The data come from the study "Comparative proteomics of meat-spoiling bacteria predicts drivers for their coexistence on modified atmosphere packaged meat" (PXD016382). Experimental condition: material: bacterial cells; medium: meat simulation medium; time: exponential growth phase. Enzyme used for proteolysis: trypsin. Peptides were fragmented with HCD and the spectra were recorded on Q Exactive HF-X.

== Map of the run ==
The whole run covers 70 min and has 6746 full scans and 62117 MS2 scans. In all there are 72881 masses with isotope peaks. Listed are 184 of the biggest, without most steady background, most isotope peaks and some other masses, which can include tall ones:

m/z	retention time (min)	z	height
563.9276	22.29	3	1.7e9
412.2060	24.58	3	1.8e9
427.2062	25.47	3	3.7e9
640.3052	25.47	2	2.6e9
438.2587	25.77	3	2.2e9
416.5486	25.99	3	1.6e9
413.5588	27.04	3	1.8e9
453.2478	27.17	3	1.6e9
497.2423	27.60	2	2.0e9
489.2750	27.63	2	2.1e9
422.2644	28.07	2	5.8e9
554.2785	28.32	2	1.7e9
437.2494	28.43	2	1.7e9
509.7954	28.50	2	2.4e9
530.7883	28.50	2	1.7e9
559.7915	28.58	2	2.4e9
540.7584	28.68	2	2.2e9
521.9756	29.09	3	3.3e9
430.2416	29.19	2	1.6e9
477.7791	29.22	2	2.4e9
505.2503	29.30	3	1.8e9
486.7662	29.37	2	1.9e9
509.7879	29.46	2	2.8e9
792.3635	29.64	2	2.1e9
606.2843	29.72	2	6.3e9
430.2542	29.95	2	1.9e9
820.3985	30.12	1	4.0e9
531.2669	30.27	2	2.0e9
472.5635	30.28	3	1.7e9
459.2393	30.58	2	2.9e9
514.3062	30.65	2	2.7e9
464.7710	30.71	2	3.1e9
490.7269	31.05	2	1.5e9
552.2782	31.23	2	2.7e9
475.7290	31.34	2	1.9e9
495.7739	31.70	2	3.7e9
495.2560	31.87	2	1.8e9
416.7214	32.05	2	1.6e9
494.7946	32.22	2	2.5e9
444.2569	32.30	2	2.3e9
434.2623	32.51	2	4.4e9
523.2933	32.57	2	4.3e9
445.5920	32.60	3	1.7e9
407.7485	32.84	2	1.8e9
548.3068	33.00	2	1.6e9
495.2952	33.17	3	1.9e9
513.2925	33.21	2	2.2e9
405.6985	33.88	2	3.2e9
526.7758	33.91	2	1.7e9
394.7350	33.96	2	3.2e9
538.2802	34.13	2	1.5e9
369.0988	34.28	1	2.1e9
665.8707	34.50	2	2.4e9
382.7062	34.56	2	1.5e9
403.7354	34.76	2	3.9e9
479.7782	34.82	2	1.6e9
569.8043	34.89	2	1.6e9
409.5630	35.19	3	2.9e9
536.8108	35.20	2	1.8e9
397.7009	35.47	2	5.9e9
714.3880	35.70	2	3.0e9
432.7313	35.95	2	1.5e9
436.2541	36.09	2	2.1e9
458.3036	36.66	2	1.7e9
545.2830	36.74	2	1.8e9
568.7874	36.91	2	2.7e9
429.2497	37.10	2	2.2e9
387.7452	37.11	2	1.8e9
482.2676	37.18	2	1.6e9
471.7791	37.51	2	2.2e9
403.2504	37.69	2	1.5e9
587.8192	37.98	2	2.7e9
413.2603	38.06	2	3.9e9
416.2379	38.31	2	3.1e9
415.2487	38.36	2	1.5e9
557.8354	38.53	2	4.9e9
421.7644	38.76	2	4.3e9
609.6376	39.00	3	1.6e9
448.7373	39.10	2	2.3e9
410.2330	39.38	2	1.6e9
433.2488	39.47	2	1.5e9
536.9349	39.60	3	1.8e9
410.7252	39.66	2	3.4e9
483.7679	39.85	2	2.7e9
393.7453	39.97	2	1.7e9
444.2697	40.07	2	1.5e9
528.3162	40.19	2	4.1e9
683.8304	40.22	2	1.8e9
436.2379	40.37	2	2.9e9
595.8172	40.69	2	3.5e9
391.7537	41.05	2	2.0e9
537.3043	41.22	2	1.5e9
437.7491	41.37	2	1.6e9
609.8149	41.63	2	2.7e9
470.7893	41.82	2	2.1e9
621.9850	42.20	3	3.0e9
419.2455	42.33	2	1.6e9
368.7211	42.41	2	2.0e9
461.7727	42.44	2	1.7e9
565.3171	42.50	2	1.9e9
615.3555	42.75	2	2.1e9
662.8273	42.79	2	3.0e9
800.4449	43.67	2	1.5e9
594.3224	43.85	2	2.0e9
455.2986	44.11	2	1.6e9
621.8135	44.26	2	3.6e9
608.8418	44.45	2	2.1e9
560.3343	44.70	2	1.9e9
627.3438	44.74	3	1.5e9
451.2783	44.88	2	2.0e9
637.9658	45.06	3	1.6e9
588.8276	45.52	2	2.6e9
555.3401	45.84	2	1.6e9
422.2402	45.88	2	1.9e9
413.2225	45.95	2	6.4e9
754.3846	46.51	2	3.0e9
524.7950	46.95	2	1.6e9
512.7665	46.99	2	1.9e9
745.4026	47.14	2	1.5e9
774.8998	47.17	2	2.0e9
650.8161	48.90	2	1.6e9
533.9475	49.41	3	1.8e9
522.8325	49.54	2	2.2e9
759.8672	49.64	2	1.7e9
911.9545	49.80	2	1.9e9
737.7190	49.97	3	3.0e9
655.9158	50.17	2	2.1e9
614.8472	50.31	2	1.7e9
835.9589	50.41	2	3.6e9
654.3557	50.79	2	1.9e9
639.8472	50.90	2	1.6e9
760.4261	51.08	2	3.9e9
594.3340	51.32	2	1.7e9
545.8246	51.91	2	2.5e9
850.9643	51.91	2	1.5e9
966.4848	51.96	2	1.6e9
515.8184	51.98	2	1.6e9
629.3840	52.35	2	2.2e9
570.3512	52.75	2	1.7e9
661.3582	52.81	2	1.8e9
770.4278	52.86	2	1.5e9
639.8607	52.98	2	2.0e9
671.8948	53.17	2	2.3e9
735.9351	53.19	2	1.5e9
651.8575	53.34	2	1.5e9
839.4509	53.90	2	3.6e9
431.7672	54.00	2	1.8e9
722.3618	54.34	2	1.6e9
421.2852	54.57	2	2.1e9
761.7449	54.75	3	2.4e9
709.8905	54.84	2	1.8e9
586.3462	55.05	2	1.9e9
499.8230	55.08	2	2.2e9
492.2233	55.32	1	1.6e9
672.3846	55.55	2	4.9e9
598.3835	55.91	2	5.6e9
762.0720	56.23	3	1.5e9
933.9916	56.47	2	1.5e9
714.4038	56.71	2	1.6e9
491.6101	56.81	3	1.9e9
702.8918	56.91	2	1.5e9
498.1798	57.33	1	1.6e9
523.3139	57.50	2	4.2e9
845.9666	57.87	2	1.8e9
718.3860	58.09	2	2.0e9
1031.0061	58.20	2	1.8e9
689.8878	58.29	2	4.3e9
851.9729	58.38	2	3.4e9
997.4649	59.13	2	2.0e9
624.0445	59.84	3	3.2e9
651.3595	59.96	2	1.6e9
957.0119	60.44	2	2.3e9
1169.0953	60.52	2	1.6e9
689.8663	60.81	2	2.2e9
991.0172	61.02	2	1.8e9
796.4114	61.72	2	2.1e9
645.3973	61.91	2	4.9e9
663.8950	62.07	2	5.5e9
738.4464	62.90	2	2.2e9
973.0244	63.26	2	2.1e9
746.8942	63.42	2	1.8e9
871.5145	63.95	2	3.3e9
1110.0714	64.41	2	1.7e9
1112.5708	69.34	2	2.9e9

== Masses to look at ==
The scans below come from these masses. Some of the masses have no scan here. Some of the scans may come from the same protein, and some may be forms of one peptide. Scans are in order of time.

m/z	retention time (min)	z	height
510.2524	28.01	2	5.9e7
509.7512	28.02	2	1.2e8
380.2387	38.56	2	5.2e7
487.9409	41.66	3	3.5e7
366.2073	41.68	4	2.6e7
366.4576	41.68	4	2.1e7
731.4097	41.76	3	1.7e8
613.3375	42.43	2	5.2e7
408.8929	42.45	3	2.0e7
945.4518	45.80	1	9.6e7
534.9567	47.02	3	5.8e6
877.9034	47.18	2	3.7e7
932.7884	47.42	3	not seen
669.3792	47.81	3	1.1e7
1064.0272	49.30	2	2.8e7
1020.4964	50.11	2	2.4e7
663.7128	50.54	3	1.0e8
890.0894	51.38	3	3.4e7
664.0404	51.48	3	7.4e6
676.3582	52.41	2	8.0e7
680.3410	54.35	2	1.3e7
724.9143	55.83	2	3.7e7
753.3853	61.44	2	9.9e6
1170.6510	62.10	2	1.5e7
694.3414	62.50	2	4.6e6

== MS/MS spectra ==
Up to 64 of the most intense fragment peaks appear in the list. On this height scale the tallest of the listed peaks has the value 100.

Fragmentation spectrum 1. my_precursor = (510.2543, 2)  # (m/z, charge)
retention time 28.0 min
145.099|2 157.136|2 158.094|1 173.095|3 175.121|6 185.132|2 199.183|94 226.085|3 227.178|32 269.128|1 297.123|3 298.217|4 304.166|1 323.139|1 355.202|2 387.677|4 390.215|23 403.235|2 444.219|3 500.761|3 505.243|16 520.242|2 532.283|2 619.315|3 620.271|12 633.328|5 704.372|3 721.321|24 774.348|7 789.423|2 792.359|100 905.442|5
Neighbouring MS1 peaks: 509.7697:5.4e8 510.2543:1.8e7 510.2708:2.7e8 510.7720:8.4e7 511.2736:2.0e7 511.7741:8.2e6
Explained peaks: {"175.121": "y1", "403.235": "y3", "532.283": "y4", "633.328": "y5", "158.094": "y1-NH3", "226.085": "b2-H2O", "297.123": "b3-H2O"}
Possible peptides:
- ENAATEIDR via the M+1 peak [75%]
Protein: Alpha-keto-acid decarboxylase (CKN69_04060, A0A7Z8D0E1), if the peptide is right

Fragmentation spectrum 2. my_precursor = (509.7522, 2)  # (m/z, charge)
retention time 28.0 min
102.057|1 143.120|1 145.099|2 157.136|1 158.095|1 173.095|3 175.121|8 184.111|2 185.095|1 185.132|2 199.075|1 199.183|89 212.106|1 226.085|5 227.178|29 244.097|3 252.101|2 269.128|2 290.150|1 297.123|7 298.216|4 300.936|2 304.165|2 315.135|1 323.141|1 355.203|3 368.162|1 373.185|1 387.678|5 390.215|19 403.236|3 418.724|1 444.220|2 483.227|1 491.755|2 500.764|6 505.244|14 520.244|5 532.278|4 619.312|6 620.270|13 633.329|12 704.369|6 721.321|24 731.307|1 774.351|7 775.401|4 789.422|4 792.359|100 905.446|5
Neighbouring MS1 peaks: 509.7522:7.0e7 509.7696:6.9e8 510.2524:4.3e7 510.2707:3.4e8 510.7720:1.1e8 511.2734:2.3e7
Explained peaks: {"175.121": "y1", "290.150": "y2", "403.236": "y3", "532.278": "y4", "633.329": "y5", "704.369": "y6", "775.401": "y7", "244.097": "b2", "315.135": "b3", "158.095": "y1-NH3", "226.085": "b2-H2O", "297.123": "b3-H2O", "368.162": "b4-H2O", "102.057": "a1"}
Possible peptides:
- ENAATEIDR [90%]
Protein: Alpha-keto-acid decarboxylase (CKN69_04060, A0A7Z8D0E1)
Likely co-fragmented peptide: LIATDDGSAR, 2+, precursor 509.77. Ions: b2 227.178, b3 298.216, y4 390.215, y5 505.244, y6 620.270, y7 721.321, y8 792.359, y9 905.446

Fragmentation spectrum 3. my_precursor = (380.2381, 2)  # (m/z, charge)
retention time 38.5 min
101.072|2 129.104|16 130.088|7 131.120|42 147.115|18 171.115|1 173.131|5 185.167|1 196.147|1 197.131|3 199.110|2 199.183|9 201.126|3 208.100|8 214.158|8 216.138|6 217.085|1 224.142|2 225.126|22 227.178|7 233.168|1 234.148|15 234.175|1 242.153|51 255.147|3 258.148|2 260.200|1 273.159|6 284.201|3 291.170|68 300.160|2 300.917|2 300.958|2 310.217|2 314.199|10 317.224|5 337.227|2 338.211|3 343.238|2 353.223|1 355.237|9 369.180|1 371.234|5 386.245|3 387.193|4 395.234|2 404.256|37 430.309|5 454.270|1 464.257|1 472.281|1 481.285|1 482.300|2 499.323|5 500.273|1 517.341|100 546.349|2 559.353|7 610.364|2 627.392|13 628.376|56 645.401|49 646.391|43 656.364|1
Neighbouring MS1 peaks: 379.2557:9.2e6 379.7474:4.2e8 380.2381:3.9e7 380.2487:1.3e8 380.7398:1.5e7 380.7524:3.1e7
Explained peaks: {"147.115": "y1", "260.200": "y2", "317.224": "y3", "430.309": "y4", "559.353": "y5", "646.391": "y6", "201.126": "b2", "129.104": "y1-H2O", "130.088": "y1-NH3", "628.376": "y6-H2O", "173.131": "a2", "371.234": "precursor-H2O++"}
Possible peptides:
- LSELGIK [90%]
Protein: Alpha-keto-acid decarboxylase (CKN69_04060, A0A7Z8D0E1)

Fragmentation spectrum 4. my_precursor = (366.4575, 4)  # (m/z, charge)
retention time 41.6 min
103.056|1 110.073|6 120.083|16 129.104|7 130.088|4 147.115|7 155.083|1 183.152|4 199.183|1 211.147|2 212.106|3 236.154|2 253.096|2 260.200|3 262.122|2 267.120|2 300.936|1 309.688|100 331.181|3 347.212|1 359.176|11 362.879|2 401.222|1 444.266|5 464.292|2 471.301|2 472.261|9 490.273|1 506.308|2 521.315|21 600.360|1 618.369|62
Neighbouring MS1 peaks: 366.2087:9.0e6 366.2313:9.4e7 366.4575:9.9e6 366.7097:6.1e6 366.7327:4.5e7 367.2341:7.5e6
Explained peaks: {"147.115": "y1", "260.200": "y2", "471.301": "y4", "236.154": "y4++", "362.879": "y9+++", "401.222": "y10+++", "129.104": "y1-H2O", "130.088": "y1-NH3", "110.073": "Imm-H", "120.083": "Imm-F"}
Possible peptides:
- FLDHIVEHPNLK via the M+1 peak [85%]
Protein: Alpha-keto-acid decarboxylase (CKN69_04060, A0A7Z8D0E1)

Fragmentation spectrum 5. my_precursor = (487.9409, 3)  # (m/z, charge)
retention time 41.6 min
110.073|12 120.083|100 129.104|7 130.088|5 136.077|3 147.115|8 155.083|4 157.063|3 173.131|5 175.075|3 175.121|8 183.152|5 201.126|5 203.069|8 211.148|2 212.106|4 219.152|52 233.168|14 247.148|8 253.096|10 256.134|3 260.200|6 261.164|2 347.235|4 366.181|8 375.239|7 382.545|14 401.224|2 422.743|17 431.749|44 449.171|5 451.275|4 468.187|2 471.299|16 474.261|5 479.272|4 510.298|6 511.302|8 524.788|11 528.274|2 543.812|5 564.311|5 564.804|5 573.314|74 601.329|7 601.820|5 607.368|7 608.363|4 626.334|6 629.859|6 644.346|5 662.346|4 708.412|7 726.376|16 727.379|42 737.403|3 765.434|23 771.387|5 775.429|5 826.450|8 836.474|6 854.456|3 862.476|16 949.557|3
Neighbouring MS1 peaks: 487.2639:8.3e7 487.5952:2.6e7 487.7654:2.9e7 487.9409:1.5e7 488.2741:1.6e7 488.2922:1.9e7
Explained peaks: {"147.115": "y1", "260.200": "y2", "471.299": "y4", "608.363": "y5", "737.403": "y6", "836.474": "y7", "949.557": "y8", "543.812": "y9++", "601.329": "y10++", "401.224": "y10+++", "261.164": "b2", "626.334": "b5", "854.456": "b7", "129.104": "y1-H2O", "130.088": "y1-NH3", "233.168": "a2", "366.181": "internal-LDH", "110.073": "Imm-H", "120.083": "Imm-F"}
Possible peptides:
- FLDHIVEHPNLK [99%]
Protein: Alpha-keto-acid decarboxylase (CKN69_04060, A0A7Z8D0E1)

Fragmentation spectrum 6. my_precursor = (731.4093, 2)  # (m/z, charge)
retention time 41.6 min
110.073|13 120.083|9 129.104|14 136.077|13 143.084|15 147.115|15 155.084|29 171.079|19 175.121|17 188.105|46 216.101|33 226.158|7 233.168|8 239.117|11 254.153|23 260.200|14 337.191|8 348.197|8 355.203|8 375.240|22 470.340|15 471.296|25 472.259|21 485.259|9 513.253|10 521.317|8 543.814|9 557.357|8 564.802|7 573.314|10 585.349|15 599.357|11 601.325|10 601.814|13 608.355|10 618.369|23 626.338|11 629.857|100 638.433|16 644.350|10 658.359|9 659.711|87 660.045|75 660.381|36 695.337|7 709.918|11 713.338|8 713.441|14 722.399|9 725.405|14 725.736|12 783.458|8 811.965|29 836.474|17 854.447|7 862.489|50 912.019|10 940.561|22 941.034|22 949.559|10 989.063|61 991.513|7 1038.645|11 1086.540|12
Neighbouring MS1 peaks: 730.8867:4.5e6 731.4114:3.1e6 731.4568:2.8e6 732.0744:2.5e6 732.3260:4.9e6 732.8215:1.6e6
The same neutral mass as scan 5, at another charge and at about the same time. The peaks in common include that scan's y1, y2, y4, y5, y7, y8, y9++ and y10++.
Explained peaks: {"147.115": "y1", "260.200": "y2", "471.296": "y4", "608.355": "y5", "836.474": "y7", "949.559": "y8", "543.814": "y9++", "601.325": "y10++", "513.253": "b4", "626.338": "b5", "725.405": "b6", "854.447": "b7", "991.513": "b8", "601.814": "b10++", "658.359": "b11++", "129.104": "y1-H2O", "233.168": "a2", "348.197": "a3", "485.259": "a4", "722.399": "precursor-H2O++", "110.073": "Imm-H", "120.083": "Imm-F"}
Possible peptides:
- FLDHIVEHPNLK [99%]
Protein: Alpha-keto-acid decarboxylase (CKN69_04060, A0A7Z8D0E1)

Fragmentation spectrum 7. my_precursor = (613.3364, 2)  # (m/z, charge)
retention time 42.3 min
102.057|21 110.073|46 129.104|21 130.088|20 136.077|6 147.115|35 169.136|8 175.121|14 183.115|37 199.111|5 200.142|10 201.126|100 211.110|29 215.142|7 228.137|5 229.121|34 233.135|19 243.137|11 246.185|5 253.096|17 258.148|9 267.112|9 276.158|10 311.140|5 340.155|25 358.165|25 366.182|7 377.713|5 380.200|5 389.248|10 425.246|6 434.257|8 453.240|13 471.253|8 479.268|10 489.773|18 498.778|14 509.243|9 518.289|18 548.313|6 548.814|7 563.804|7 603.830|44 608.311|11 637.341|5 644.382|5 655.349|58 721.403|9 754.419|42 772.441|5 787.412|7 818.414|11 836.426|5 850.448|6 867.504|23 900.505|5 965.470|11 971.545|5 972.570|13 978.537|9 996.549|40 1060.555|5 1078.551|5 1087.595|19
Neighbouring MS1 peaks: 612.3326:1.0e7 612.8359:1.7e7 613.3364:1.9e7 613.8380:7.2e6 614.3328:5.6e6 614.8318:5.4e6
Explained peaks: {"147.115": "y1", "276.158": "y2", "389.248": "y3", "518.289": "y4", "655.349": "y5", "754.419": "y6", "377.713": "y6++", "867.504": "y7", "434.257": "y7++", "996.549": "y8", "498.778": "y8++", "548.313": "y9++", "229.121": "b2", "358.165": "b3", "471.253": "b4", "836.426": "b7", "1078.551": "b9", "129.104": "y1-H2O", "130.088": "y1-NH3", "258.148": "y2-H2O", "637.341": "y5-H2O", "978.537": "y8-H2O", "489.773": "y8-H2O++", "211.110": "b2-H2O", "340.155": "b3-H2O", "453.240": "b4-H2O", "818.414": "b7-H2O", "102.057": "a1", "201.126": "a2", "603.830": "precursor-H2O++", "215.142": "internal-EL-CO", "243.137": "internal-EL", "267.112": "internal-HE", "366.182": "internal-VHE", "380.200": "internal-HEL", "479.268": "internal-ELVH", "509.243": "internal-HELE", "110.073": "Imm-H", "548.814": "y9++ iso1"}
Possible peptides:
- EVELVHELEK via the M+1 peak [99%]
Protein: Alpha-keto-acid decarboxylase (CKN69_04060, A0A7Z8D0E1)

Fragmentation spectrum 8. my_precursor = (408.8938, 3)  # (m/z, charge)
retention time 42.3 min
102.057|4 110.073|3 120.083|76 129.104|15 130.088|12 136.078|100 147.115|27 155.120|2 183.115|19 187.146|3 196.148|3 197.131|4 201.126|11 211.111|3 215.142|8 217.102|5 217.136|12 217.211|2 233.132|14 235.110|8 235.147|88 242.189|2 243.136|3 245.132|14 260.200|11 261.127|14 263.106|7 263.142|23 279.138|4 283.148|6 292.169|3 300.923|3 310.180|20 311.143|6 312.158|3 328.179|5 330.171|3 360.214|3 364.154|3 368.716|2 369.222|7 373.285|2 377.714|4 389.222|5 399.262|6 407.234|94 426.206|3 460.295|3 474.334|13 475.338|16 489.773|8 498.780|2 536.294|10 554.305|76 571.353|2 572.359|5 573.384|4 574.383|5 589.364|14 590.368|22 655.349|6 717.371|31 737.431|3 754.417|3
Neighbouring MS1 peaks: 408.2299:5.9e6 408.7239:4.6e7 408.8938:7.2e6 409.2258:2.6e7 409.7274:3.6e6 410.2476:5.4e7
Explained peaks: {"147.115": "y1", "655.349": "y5", "328.179": "y5++", "754.417": "y6", "377.714": "y6++", "498.780": "y8++", "129.104": "y1-H2O", "130.088": "y1-NH3", "489.773": "y8-H2O++", "211.111": "b2-H2O", "102.057": "a1", "201.126": "a2", "330.171": "a3", "110.073": "Imm-H"}
Possible peptides:
- EVELVHELEK [80%]
- EVELVHEELK [5%]
The order of two neighbouring residues is in doubt.
Protein: Alpha-keto-acid decarboxylase (CKN69_04060, A0A7Z8D0E1), if the peptide is right

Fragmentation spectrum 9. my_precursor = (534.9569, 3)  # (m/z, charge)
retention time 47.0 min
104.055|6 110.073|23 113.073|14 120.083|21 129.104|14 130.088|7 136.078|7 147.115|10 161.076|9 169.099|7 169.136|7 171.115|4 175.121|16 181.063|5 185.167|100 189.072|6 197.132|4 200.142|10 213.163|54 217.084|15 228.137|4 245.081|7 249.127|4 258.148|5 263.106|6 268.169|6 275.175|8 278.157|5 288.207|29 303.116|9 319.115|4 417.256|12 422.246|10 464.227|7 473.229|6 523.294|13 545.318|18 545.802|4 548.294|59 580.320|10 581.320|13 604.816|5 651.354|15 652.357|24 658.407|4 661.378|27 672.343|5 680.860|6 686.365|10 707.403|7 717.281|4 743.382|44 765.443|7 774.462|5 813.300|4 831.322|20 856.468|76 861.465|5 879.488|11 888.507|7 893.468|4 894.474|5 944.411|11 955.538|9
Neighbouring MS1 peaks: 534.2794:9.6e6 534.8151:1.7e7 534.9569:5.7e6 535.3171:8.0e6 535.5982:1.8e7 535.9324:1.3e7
Explained peaks: {"147.115": "y1", "278.157": "y2", "545.318": "y5", "658.407": "y6", "473.229": "b8++", "129.104": "y1-H2O", "130.088": "y1-NH3", "464.227": "b8-H2O++", "604.816": "b11-H2O++", "104.055": "Imm-M", "110.073": "Imm-H"}
Possible peptides:
- EEHLEGIHLPAVMK [90%]
Protein: Alpha-keto-acid decarboxylase (CKN69_04060, A0A7Z8D0E1)
Likely co-fragmented peptide: DENDDKNIIMEIR, 3+, precursor 535.60. Ions: y1 175.121, b2 245.081, y2 288.207, y4 548.294, y5 661.378, b6 717.281, y6 774.462, b7 831.322, y7 888.507, b8 944.411

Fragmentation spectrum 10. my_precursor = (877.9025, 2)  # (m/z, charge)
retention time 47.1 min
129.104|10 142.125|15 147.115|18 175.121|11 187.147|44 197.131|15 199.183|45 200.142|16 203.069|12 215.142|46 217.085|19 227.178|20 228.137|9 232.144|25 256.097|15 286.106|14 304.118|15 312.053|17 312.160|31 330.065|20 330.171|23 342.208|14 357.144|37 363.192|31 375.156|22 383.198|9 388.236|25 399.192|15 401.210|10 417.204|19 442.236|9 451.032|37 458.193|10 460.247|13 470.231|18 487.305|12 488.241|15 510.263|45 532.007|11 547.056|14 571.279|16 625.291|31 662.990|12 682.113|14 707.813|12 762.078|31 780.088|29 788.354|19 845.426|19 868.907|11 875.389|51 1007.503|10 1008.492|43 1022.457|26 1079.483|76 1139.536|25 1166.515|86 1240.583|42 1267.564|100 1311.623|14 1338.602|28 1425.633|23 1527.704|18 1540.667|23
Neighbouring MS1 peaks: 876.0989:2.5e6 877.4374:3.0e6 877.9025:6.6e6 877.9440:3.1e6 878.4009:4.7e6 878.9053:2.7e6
Explained peaks: {"147.115": "y1", "363.192": "y3", "510.263": "y4", "625.291": "y5", "788.354": "y6", "875.389": "y7", "1022.457": "y8", "1079.483": "y9", "1166.515": "y10", "1267.564": "y11", "1338.602": "y12", "1425.633": "y13", "1540.667": "y14", "215.142": "b2", "330.171": "b3", "417.204": "b4", "488.241": "b5", "129.104": "y1-H2O", "197.131": "b2-H2O", "312.160": "b3-H2O", "399.192": "b4-H2O", "470.231": "b5-H2O", "571.279": "b6-H2O", "187.147": "a2", "460.247": "a5", "203.069": "internal-DS", "217.085": "internal-TD", "286.106": "internal-TDS-H2O", "304.118": "internal-TDS", "375.156": "internal-TDSA"}
Possible peptides:
- LTDSATSGFSYDFSEK [99%]
Protein: Alpha-keto-acid decarboxylase (CKN69_04060, A0A7Z8D0E1)

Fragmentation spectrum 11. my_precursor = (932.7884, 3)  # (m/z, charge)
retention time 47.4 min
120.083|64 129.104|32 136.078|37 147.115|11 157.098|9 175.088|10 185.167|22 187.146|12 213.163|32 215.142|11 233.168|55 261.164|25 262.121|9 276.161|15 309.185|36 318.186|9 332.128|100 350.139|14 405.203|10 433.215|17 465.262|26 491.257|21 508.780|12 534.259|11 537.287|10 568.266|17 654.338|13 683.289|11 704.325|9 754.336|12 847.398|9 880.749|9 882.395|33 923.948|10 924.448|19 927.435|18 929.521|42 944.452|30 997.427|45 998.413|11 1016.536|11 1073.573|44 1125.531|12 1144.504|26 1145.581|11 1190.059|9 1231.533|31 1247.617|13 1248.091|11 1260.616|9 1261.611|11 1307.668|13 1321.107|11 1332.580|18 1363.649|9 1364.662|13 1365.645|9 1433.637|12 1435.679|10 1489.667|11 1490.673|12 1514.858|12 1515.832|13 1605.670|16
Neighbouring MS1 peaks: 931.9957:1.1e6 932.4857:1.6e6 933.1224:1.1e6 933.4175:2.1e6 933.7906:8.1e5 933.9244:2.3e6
Explained peaks: {"147.115": "y1", "929.521": "y8", "465.262": "y8++", "1016.536": "y9", "508.780": "y9++", "1073.573": "y10", "537.287": "y10++", "1307.668": "y12", "654.338": "y12++", "1125.531": "y20++", "1190.059": "y21++", "880.749": "y23+++", "157.098": "b2", "1489.667": "b13", "882.395": "b16-NH3++", "129.104": "a2", "120.083": "Imm-F", "136.078": "Imm-Y", "1490.673": "b13 iso1"}
Possible peptides:
- GVFNEEDEHYLGVYAGSPTEEGLRK [90%]
Protein: Alpha-keto-acid decarboxylase (CKN69_04060, A0A7Z8D0E1)

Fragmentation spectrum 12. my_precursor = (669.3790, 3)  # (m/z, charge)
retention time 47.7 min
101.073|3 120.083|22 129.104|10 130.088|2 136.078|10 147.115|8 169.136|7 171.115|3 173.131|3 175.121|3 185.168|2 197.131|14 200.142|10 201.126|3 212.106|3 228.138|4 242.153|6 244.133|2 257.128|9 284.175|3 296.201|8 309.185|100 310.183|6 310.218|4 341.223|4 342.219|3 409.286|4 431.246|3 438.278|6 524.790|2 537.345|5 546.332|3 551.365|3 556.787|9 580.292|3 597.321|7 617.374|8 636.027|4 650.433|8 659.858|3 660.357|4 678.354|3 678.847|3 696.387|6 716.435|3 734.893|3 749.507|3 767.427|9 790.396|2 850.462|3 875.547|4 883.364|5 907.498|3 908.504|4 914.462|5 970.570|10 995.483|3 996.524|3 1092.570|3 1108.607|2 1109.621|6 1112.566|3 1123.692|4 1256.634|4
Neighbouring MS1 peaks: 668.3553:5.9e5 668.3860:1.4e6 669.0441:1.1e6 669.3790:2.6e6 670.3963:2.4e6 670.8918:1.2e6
Explained peaks: {"147.115": "y1", "284.175": "y2", "597.321": "y5", "696.387": "y6", "767.427": "y7", "914.462": "y8", "1112.566": "y10", "556.787": "y10++", "678.354": "y13++", "734.893": "y14++", "197.131": "b2", "296.201": "b3", "409.286": "b4", "537.345": "b5", "650.433": "b6", "749.507": "b7", "129.104": "y1-H2O", "130.088": "y1-NH3", "580.292": "y5-NH3", "850.462": "y8-CH4SO", "524.790": "y10-CH4SO++", "875.547": "b9-H2O", "169.136": "a2", "244.133": "internal-VGS", "310.218": "internal-PVI", "341.223": "internal-VIQ", "438.278": "internal-PVIQ", "551.365": "internal-PVIQI", "101.073": "Imm-Q"}
Possible peptides:
- VPVIQIVGSPTM[+15.9949]AVQNAHK via the M+1 peak [99%]
Protein: Alpha-keto-acid decarboxylase (CKN69_04060, A0A7Z8D0E1)

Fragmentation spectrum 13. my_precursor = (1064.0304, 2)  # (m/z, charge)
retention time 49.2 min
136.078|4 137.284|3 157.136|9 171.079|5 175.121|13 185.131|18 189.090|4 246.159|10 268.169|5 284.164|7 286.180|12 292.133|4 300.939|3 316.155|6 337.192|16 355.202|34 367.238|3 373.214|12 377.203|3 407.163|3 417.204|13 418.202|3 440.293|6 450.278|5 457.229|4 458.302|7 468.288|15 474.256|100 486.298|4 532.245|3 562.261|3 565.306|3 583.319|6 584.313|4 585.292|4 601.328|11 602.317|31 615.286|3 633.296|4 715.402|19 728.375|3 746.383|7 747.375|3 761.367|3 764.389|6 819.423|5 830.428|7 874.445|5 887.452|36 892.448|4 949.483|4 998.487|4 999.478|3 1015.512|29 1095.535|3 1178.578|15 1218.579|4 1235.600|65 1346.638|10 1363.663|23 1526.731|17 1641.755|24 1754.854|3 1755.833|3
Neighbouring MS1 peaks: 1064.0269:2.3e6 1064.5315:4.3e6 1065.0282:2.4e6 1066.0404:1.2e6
Explained peaks: {"175.121": "y1", "246.159": "y2", "377.203": "y3", "474.256": "y4", "602.317": "y5", "715.402": "y6", "830.428": "y7", "887.452": "y8", "1015.512": "y9", "1178.578": "y10", "1235.600": "y11", "1363.663": "y12", "1526.731": "y13", "1641.755": "y14", "1754.854": "y15", "185.131": "b2", "286.180": "b3", "373.214": "b4", "486.298": "b5", "601.328": "b6", "764.389": "b7", "892.448": "b8", "949.483": "b9", "457.229": "y4-NH3", "585.292": "y5-NH3", "998.487": "y9-NH3", "1218.579": "y11-NH3", "1346.638": "y12-NH3", "268.169": "b3-H2O", "355.202": "b4-H2O", "468.288": "b5-H2O", "583.319": "b6-H2O", "746.383": "b7-H2O", "874.445": "b8-H2O", "157.136": "a2", "458.302": "a5", "171.079": "internal-TS-H2O", "189.090": "internal-TS", "292.133": "internal-YQ", "316.155": "internal-SID", "407.163": "internal-DYQ", "417.204": "internal-TSID", "136.078": "Imm-Y"}
Possible peptides:
- ALTSIDYQGYQGDIQPMAR [99%]
Protein: Alpha-keto-acid decarboxylase (CKN69_04060, A0A7Z8D0E1)

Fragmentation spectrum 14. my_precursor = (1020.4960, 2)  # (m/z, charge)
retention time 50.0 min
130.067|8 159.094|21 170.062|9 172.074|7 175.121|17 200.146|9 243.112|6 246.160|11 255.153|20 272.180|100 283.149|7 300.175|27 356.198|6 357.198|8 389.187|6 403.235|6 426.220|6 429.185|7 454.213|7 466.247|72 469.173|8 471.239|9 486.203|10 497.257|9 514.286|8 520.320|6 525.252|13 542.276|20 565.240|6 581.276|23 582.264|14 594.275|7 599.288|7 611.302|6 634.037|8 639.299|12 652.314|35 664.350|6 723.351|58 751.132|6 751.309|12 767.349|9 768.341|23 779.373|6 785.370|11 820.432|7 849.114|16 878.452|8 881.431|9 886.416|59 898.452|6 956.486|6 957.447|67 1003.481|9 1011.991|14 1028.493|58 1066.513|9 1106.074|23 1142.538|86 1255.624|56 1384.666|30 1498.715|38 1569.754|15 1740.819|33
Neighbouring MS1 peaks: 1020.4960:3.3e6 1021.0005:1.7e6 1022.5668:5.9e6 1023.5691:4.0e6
Explained peaks: {"175.121": "y1", "246.160": "y2", "466.247": "y4", "581.276": "y5", "652.314": "y6", "723.351": "y7", "886.416": "y8", "957.447": "y9", "1028.493": "y10", "1142.538": "y11", "1255.624": "y12", "1384.666": "y13", "1498.715": "y14", "1569.754": "y15", "1740.819": "y17", "300.175": "b2", "357.198": "b3", "471.239": "b4", "542.276": "b5", "785.370": "b7", "898.452": "b8", "454.213": "b4-NH3", "525.252": "b5-NH3", "639.299": "b6-NH3", "768.341": "b7-NH3", "881.431": "b8-NH3", "1066.513": "b10-NH3", "272.180": "a2", "514.286": "a5", "1011.991": "precursor-NH3++", "172.074": "internal-GN", "243.112": "internal-GNA", "356.198": "internal-IGNA", "159.094": "Imm-W"}
Possible peptides:
- WIGNANELNAAYAADGYAR [99%]
Protein: Alpha-keto-acid decarboxylase (CKN69_04060, A0A7Z8D0E1)

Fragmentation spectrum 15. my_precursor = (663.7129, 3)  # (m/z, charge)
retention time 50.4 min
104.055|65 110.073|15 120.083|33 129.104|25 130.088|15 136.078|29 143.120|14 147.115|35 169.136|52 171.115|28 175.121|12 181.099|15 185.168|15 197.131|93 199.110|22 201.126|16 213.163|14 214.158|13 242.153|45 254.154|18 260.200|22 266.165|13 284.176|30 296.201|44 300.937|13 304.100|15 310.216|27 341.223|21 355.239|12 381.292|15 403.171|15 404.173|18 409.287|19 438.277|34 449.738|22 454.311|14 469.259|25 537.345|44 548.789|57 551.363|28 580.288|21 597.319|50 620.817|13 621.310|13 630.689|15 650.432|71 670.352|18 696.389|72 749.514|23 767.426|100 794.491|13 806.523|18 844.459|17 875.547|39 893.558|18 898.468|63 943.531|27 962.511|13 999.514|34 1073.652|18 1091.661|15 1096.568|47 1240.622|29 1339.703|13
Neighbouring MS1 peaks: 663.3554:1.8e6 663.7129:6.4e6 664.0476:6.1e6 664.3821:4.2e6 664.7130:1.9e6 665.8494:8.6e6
Explained peaks: {"147.115": "y1", "284.176": "y2", "469.259": "y4", "597.319": "y5", "696.389": "y6", "767.426": "y7", "898.468": "y8", "449.738": "y8++", "999.514": "y9", "1096.568": "y10", "548.789": "y10++", "1240.622": "y12", "620.817": "y12++", "1339.703": "y13", "670.352": "y13++", "630.689": "y18+++", "197.131": "b2", "296.201": "b3", "409.287": "b4", "537.345": "b5", "650.432": "b6", "806.523": "b8", "893.558": "b9", "1091.661": "b11", "129.104": "y1-H2O", "130.088": "y1-NH3", "266.165": "y2-H2O", "580.288": "y5-NH3", "875.547": "b9-H2O", "1073.652": "b11-H2O", "169.136": "a2", "381.292": "a4", "143.120": "internal-AV-CO", "171.115": "internal-AV", "181.099": "internal-PT-H2O", "185.168": "internal-VI-CO", "199.110": "internal-PT", "213.163": "internal-VI", "214.158": "internal-IQ-CO", "242.153": "internal-IQ", "310.216": "internal-PVI", "341.223": "internal-VIQ", "355.239": "internal-IQI", "438.277": "internal-PVIQ", "454.311": "internal-VIQI", "551.363": "internal-PVIQI", "104.055": "Imm-M", "110.073": "Imm-H"}
Possible peptides:
- VPVIQIVGSPTMAVQNAHK [85%]
- PVVIQIVGSPTMAVQNAHK [15%]
The order of two neighbouring residues is in doubt.
Protein: Alpha-keto-acid decarboxylase (CKN69_04060, A0A7Z8D0E1)

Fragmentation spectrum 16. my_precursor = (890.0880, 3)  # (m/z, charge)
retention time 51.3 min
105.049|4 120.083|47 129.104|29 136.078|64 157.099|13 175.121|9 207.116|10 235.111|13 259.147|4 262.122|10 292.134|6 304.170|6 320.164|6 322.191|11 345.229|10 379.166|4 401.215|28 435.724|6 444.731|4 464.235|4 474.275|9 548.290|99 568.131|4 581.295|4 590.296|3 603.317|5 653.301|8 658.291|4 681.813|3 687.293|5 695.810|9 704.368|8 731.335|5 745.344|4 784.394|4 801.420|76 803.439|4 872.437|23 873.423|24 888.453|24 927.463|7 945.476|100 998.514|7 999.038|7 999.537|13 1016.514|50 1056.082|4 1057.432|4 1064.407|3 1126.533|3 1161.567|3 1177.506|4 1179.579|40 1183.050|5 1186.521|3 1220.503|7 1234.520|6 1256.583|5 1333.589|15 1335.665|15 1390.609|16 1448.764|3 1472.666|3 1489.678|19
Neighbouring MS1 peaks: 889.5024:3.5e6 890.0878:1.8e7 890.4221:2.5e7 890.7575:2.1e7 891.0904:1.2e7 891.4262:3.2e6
Compared with scan 11, the neutral mass is about 128.10 Da lighter. The peaks in common include that scan's b2 and b13. Shifted by that mass, divided by the ion's charge: that scan's y8 to 801.420 (y7 here), y8++ to 401.215 (y7++ here), y9 to 888.453 (y8 here), y9++ to 444.731 (y8++ here), y10 to 945.476 (y9 here).
Explained peaks: {"175.121": "y1", "345.229": "y3", "474.275": "y4", "603.317": "y5", "704.368": "y6", "801.420": "y7", "401.215": "y7++", "888.453": "y8", "444.731": "y8++", "945.476": "y9", "1016.514": "y10", "1179.579": "y11", "590.296": "y11++", "1335.665": "y13", "1448.764": "y14", "1183.050": "y21++", "1256.583": "y22++", "157.099": "b2", "304.170": "b3", "1057.432": "b9", "1220.503": "b10", "1333.589": "b11", "1390.609": "b12", "695.810": "b12++", "1489.678": "b13", "745.344": "b13++", "784.394": "y7-NH3", "435.724": "y8-H2O++", "927.463": "y9-H2O", "464.235": "y9-H2O++", "1161.567": "y11-H2O", "658.291": "b6-H2O", "687.293": "b12-NH3++", "1472.666": "b13-NH3", "129.104": "a2", "207.116": "internal-YA-CO", "235.111": "internal-YA", "262.122": "internal-FN", "292.134": "internal-YAG", "320.164": "internal-GVY", "379.166": "internal-YAGS", "120.083": "Imm-F", "136.078": "Imm-Y"}
Possible peptides:
- GVFNEEDEHYLGVYAGSPTEEGLR [99%]
Protein: Alpha-keto-acid decarboxylase (CKN69_04060, A0A7Z8D0E1)

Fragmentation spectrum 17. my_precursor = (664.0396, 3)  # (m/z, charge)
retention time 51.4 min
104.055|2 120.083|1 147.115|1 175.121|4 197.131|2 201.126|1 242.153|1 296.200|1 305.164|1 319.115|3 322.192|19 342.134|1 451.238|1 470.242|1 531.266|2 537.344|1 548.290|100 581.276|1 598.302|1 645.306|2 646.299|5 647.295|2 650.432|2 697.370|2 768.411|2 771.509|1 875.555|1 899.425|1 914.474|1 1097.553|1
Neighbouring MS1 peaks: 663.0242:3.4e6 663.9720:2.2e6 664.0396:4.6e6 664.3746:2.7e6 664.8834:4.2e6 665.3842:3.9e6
Compared with scan 15, this peptide measures about 0.98 Da heavier. Shared peaks include that scan's b2, b3, b5, b6 and y1. Moved by the same mass: that scan's y4 to 470.242, y5 to 598.302, y6 to 697.370, y7 to 768.411, y10 to 1097.553.
Explained peaks: {"147.115": "y1", "470.242": "y4", "598.302": "y5", "697.370": "y6", "768.411": "y7", "1097.553": "y10", "197.131": "b2", "296.200": "b3", "537.344": "b5", "650.432": "b6", "581.276": "y5-NH3", "875.555": "b9-H2O", "104.055": "Imm-M"}
Possible peptides:
- VPVIQIVGSPTMAVQN[+0.9840]AHK [85%]
Protein: Alpha-keto-acid decarboxylase (CKN69_04060, A0A7Z8D0E1)

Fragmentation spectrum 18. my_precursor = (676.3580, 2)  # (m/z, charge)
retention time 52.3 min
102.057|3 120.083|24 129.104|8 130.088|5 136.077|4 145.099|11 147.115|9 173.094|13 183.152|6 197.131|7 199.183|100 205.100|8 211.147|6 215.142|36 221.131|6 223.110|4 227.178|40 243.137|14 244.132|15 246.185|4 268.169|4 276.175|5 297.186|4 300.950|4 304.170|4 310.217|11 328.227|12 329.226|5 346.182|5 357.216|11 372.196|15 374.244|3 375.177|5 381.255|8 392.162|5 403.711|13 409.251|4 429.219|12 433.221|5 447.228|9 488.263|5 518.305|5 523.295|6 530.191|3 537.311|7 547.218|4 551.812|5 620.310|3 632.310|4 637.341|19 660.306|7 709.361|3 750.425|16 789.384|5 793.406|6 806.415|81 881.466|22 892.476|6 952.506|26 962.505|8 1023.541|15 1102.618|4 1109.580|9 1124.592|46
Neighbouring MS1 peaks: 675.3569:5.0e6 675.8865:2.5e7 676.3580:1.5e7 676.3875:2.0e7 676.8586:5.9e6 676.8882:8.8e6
Explained peaks: {"147.115": "y1", "374.244": "y3", "537.311": "y4", "709.361": "y6", "806.415": "y7", "403.711": "y7++", "962.505": "y9", "1109.580": "y10", "243.137": "b2", "447.228": "b4", "129.104": "y1-H2O", "130.088": "y1-NH3", "357.216": "y3-NH3", "346.182": "y6-H2O++", "789.384": "y7-NH3", "372.196": "b3-H2O", "429.219": "b4-H2O", "102.057": "a1", "215.142": "a2", "304.170": "internal-FGV", "547.218": "internal-PGDYN", "660.306": "internal-PGDYNL", "120.083": "Imm-F", "136.077": "Imm-Y"}
Possible peptides:
- EIFGVPGDYNLK [99%]
Protein: Alpha-keto-acid decarboxylase (CKN69_04060, A0A7Z8D0E1)
Likely co-fragmented peptide: IITAAMINNYVK, 2+, precursor 675.89. Ions: b2 227.178, y2 246.185, b3 328.227, y3 409.251, y4 523.295, y5 637.341, y6 750.425, y7 881.466, y8 952.506, y9 1023.541, y10 1124.592

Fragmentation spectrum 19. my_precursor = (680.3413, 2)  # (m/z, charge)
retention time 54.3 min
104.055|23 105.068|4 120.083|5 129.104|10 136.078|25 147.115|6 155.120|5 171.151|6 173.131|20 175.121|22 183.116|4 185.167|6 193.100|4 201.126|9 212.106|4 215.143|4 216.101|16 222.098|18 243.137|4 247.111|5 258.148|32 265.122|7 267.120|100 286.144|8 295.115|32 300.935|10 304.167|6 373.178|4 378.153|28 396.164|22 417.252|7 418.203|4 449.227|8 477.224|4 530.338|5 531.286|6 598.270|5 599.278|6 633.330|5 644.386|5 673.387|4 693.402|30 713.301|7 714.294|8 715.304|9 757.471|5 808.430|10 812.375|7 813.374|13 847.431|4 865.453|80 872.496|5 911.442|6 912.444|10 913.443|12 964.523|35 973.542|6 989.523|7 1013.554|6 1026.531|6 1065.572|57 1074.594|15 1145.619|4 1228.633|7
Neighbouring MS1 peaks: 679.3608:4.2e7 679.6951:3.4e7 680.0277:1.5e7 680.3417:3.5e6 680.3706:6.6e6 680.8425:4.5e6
Explained peaks: {"175.121": "y1", "304.167": "y2", "417.252": "y3", "530.338": "y4", "693.402": "y5", "808.430": "y6", "865.453": "y7", "964.523": "y8", "1065.572": "y9", "1228.633": "y10", "295.115": "b2", "396.164": "b3", "378.153": "b3-H2O", "477.224": "b4-H2O", "267.120": "a2", "173.131": "internal-TV-CO", "183.116": "internal-TV-H2O", "201.126": "internal-TV", "215.143": "internal-LE-CO", "243.137": "internal-LE", "247.111": "internal-YT-H2O", "258.148": "internal-TVG", "265.122": "internal-YT", "373.178": "internal-TVGD", "104.055": "Imm-M", "136.078": "Imm-Y"}
Possible peptides:
- MYTVGDYLLER [99%]
Protein: Alpha-keto-acid decarboxylase (CKN69_04060, A0A7Z8D0E1)

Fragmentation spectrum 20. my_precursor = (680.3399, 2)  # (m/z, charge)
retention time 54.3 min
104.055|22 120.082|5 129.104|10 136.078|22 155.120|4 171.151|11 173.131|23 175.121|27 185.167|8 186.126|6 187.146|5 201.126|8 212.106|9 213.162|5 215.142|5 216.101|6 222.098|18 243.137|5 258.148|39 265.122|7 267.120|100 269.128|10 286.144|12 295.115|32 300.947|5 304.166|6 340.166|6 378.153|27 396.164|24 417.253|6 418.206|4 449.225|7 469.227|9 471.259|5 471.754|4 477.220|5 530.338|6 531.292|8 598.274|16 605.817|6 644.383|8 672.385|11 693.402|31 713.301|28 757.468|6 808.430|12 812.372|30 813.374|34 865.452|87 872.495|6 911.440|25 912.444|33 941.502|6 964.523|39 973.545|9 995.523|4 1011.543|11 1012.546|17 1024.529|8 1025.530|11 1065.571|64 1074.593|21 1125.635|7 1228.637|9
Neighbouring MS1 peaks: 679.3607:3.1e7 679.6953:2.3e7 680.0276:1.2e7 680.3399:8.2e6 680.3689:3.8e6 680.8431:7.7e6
Same precursor as scan 19 and at about the same time. Shared peaks include that scan's y3, y4, y5, y6, y7, y8, y9 and y10.
Explained peaks: {"175.121": "y1", "304.166": "y2", "417.253": "y3", "530.338": "y4", "693.402": "y5", "808.430": "y6", "865.452": "y7", "964.523": "y8", "1065.571": "y9", "1228.637": "y10", "295.115": "b2", "396.164": "b3", "605.817": "y10-H2O++", "378.153": "b3-H2O", "477.220": "b4-H2O", "267.120": "a2", "173.131": "internal-TV-CO", "201.126": "internal-TV", "215.142": "internal-LE-CO", "243.137": "internal-LE", "258.148": "internal-TVG", "265.122": "internal-YT", "104.055": "Imm-M", "136.078": "Imm-Y"}
Possible peptides:
- MYTVGDYLLER [90%]
Protein: Alpha-keto-acid decarboxylase (CKN69_04060, A0A7Z8D0E1)

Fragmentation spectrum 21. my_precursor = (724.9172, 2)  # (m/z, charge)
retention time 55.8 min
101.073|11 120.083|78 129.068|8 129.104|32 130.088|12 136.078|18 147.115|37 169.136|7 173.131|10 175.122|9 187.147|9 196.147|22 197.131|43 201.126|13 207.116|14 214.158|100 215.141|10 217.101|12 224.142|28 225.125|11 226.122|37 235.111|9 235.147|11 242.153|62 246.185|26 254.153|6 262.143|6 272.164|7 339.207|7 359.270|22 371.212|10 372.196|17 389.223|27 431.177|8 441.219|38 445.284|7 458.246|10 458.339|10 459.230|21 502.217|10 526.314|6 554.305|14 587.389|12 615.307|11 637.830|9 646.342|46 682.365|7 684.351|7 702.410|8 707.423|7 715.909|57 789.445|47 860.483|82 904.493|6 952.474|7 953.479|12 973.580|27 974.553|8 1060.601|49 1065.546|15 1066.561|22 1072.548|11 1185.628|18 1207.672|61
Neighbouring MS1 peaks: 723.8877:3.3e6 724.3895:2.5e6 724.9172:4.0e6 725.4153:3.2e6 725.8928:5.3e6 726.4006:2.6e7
Explained peaks: {"147.115": "y1", "246.185": "y2", "359.270": "y3", "458.339": "y4", "587.389": "y5", "702.410": "y6", "789.445": "y7", "860.483": "y8", "1060.601": "y10", "1207.672": "y11", "242.153": "b2", "389.223": "b3", "129.104": "y1-H2O", "130.088": "y1-NH3", "224.142": "b2-H2O", "225.125": "b2-NH3", "371.212": "b3-H2O", "372.196": "b3-NH3", "458.246": "b4-H2O", "459.230": "b4-NH3", "1072.548": "b10-H2O", "1185.628": "b11-H2O", "101.073": "a1", "214.158": "a2", "715.909": "precursor-H2O++", "173.131": "internal-SL-CO", "201.126": "internal-SL", "207.116": "internal-FS-CO", "217.101": "internal-FS-H2O", "235.111": "internal-FS", "254.153": "internal-SLA-H2O", "272.164": "internal-SLA", "120.083": "Imm-F"}
Possible peptides:
- QLFSLASDEVIVK [99%]
Protein: Alpha-keto-acid decarboxylase (CKN69_04060, A0A7Z8D0E1)

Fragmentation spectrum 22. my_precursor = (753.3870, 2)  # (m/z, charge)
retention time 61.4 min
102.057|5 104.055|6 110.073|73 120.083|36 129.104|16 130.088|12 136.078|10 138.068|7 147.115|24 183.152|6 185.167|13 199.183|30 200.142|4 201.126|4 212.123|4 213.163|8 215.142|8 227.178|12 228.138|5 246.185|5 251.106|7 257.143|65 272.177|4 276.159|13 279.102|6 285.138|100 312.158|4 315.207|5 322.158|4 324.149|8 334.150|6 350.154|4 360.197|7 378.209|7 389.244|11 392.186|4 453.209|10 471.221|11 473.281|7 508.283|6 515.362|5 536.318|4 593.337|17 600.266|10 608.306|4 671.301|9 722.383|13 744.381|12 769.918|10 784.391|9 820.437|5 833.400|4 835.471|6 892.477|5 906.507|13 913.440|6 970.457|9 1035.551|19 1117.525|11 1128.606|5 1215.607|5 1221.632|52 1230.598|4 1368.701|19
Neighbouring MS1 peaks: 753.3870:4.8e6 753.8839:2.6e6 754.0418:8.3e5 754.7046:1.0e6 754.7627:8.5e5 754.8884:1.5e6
Explained peaks: {"147.115": "y1", "276.159": "y2", "389.244": "y3", "536.318": "y4", "593.337": "y5", "722.383": "y6", "835.471": "y7", "906.507": "y8", "1035.551": "y9", "1221.632": "y10", "1368.701": "y11", "285.138": "b2", "471.221": "b3", "600.266": "b4", "671.301": "b5", "784.391": "b6", "913.440": "b7", "970.457": "b8", "1117.525": "b9", "129.104": "y1-H2O", "130.088": "y1-NH3", "453.209": "b3-H2O", "257.143": "a2", "744.381": "precursor-H2O++", "102.057": "Imm-E", "110.073": "Imm-H", "120.083": "Imm-F"}
Possible peptides:
- HFWEAIEGFLEK [99%]
Protein: Alpha-keto-acid decarboxylase (CKN69_04060, A0A7Z8D0E1)

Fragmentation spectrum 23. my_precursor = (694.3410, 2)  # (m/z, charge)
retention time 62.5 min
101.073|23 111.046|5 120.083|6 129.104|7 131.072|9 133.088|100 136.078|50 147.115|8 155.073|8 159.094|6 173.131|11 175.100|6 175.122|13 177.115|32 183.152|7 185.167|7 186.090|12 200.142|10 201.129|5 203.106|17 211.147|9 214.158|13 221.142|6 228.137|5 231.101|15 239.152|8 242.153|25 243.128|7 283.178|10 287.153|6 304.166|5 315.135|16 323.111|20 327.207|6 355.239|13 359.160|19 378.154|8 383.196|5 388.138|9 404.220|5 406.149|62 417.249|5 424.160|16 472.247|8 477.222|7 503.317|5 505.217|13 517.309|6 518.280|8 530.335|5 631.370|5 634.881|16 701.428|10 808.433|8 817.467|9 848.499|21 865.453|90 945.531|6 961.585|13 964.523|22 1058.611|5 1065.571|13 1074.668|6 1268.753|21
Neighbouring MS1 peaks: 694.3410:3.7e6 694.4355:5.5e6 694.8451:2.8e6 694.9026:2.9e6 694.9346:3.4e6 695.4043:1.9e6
Against scan 19, this peptide measures about 28.00 Da heavier. Shared peaks include scan 19's y1, y2, y3, y4, y6, y7, y8 and y9. Shifted by that mass: that scan's b2 to 323.111, b3 to 424.160.
Explained peaks: {"175.122": "y1", "304.166": "y2", "417.249": "y3", "530.335": "y4", "808.433": "y6", "865.453": "y7", "964.523": "y8", "1065.571": "y9", "323.111": "b2", "424.160": "b3", "406.149": "b3-H2O", "505.217": "b4-H2O", "136.078": "Imm-Y"}
Possible peptides:
- [+27.9949]-MYTVGDYLLER [85%]
Protein: Alpha-keto-acid decarboxylase (CKN69_04060, A0A7Z8D0E1)

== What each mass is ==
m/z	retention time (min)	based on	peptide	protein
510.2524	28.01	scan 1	ENAATEIDR via the M+1 peak (uncertain)	Alpha-keto-acid decarboxylase (A0A7Z8D0E1), if the peptide is right
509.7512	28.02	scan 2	ENAATEIDR	Alpha-keto-acid decarboxylase (A0A7Z8D0E1)
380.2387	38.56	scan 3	LSELGIK	Alpha-keto-acid decarboxylase (A0A7Z8D0E1)
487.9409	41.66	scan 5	FLDHIVEHPNLK	Alpha-keto-acid decarboxylase (A0A7Z8D0E1)
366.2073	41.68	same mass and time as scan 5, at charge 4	FLDHIVEHPNLK	Alpha-keto-acid decarboxylase (A0A7Z8D0E1)
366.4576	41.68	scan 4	FLDHIVEHPNLK via the M+1 peak	Alpha-keto-acid decarboxylase (A0A7Z8D0E1)
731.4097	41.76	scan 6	FLDHIVEHPNLK	Alpha-keto-acid decarboxylase (A0A7Z8D0E1)
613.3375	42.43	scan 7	EVELVHELEK via the M+1 peak	Alpha-keto-acid decarboxylase (A0A7Z8D0E1)
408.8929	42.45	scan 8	EVELVHELEK (uncertain)	Alpha-keto-acid decarboxylase (A0A7Z8D0E1), if the peptide is right
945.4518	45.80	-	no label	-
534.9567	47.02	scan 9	EEHLEGIHLPAVMK	Alpha-keto-acid decarboxylase (A0A7Z8D0E1)
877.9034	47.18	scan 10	LTDSATSGFSYDFSEK	Alpha-keto-acid decarboxylase (A0A7Z8D0E1)
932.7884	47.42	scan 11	GVFNEEDEHYLGVYAGSPTEEGLRK	Alpha-keto-acid decarboxylase (A0A7Z8D0E1)
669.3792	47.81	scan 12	VPVIQIVGSPTM[+15.9949]AVQNAHK via the M+1 peak	Alpha-keto-acid decarboxylase (A0A7Z8D0E1)
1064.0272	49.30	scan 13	ALTSIDYQGYQGDIQPMAR	Alpha-keto-acid decarboxylase (A0A7Z8D0E1)
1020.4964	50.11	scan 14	WIGNANELNAAYAADGYAR	Alpha-keto-acid decarboxylase (A0A7Z8D0E1)
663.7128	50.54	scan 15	VPVIQIVGSPTMAVQNAHK	Alpha-keto-acid decarboxylase (A0A7Z8D0E1)
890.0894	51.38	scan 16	GVFNEEDEHYLGVYAGSPTEEGLR	Alpha-keto-acid decarboxylase (A0A7Z8D0E1)
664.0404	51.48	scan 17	VPVIQIVGSPTMAVQN[+0.9840]AHK	Alpha-keto-acid decarboxylase (A0A7Z8D0E1)
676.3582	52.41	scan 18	EIFGVPGDYNLK	Alpha-keto-acid decarboxylase (A0A7Z8D0E1)
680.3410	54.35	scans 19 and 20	MYTVGDYLLER	Alpha-keto-acid decarboxylase (A0A7Z8D0E1)
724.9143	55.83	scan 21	QLFSLASDEVIVK	Alpha-keto-acid decarboxylase (A0A7Z8D0E1)
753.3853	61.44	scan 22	HFWEAIEGFLEK	Alpha-keto-acid decarboxylase (A0A7Z8D0E1)
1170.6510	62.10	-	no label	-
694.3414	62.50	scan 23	[+27.9949]-MYTVGDYLLER	Alpha-keto-acid decarboxylase (A0A7Z8D0E1)

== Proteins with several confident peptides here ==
- Scans 2, 3, 4, 5, 6, 7, 9, 10, 11, 12, 13, 14, 15, 16, 17, 18, 19, 20, 21, 22 and 23: 15 peptides of Alpha-keto-acid decarboxylase (CKN69_04060, A0A7Z8D0E1). These scans cover residues 1-61, 91-109, 140-148, 191-200, 244-268, 283-344 and 359-370 of its 548 residues. Scans 1 and 8 may belong here too.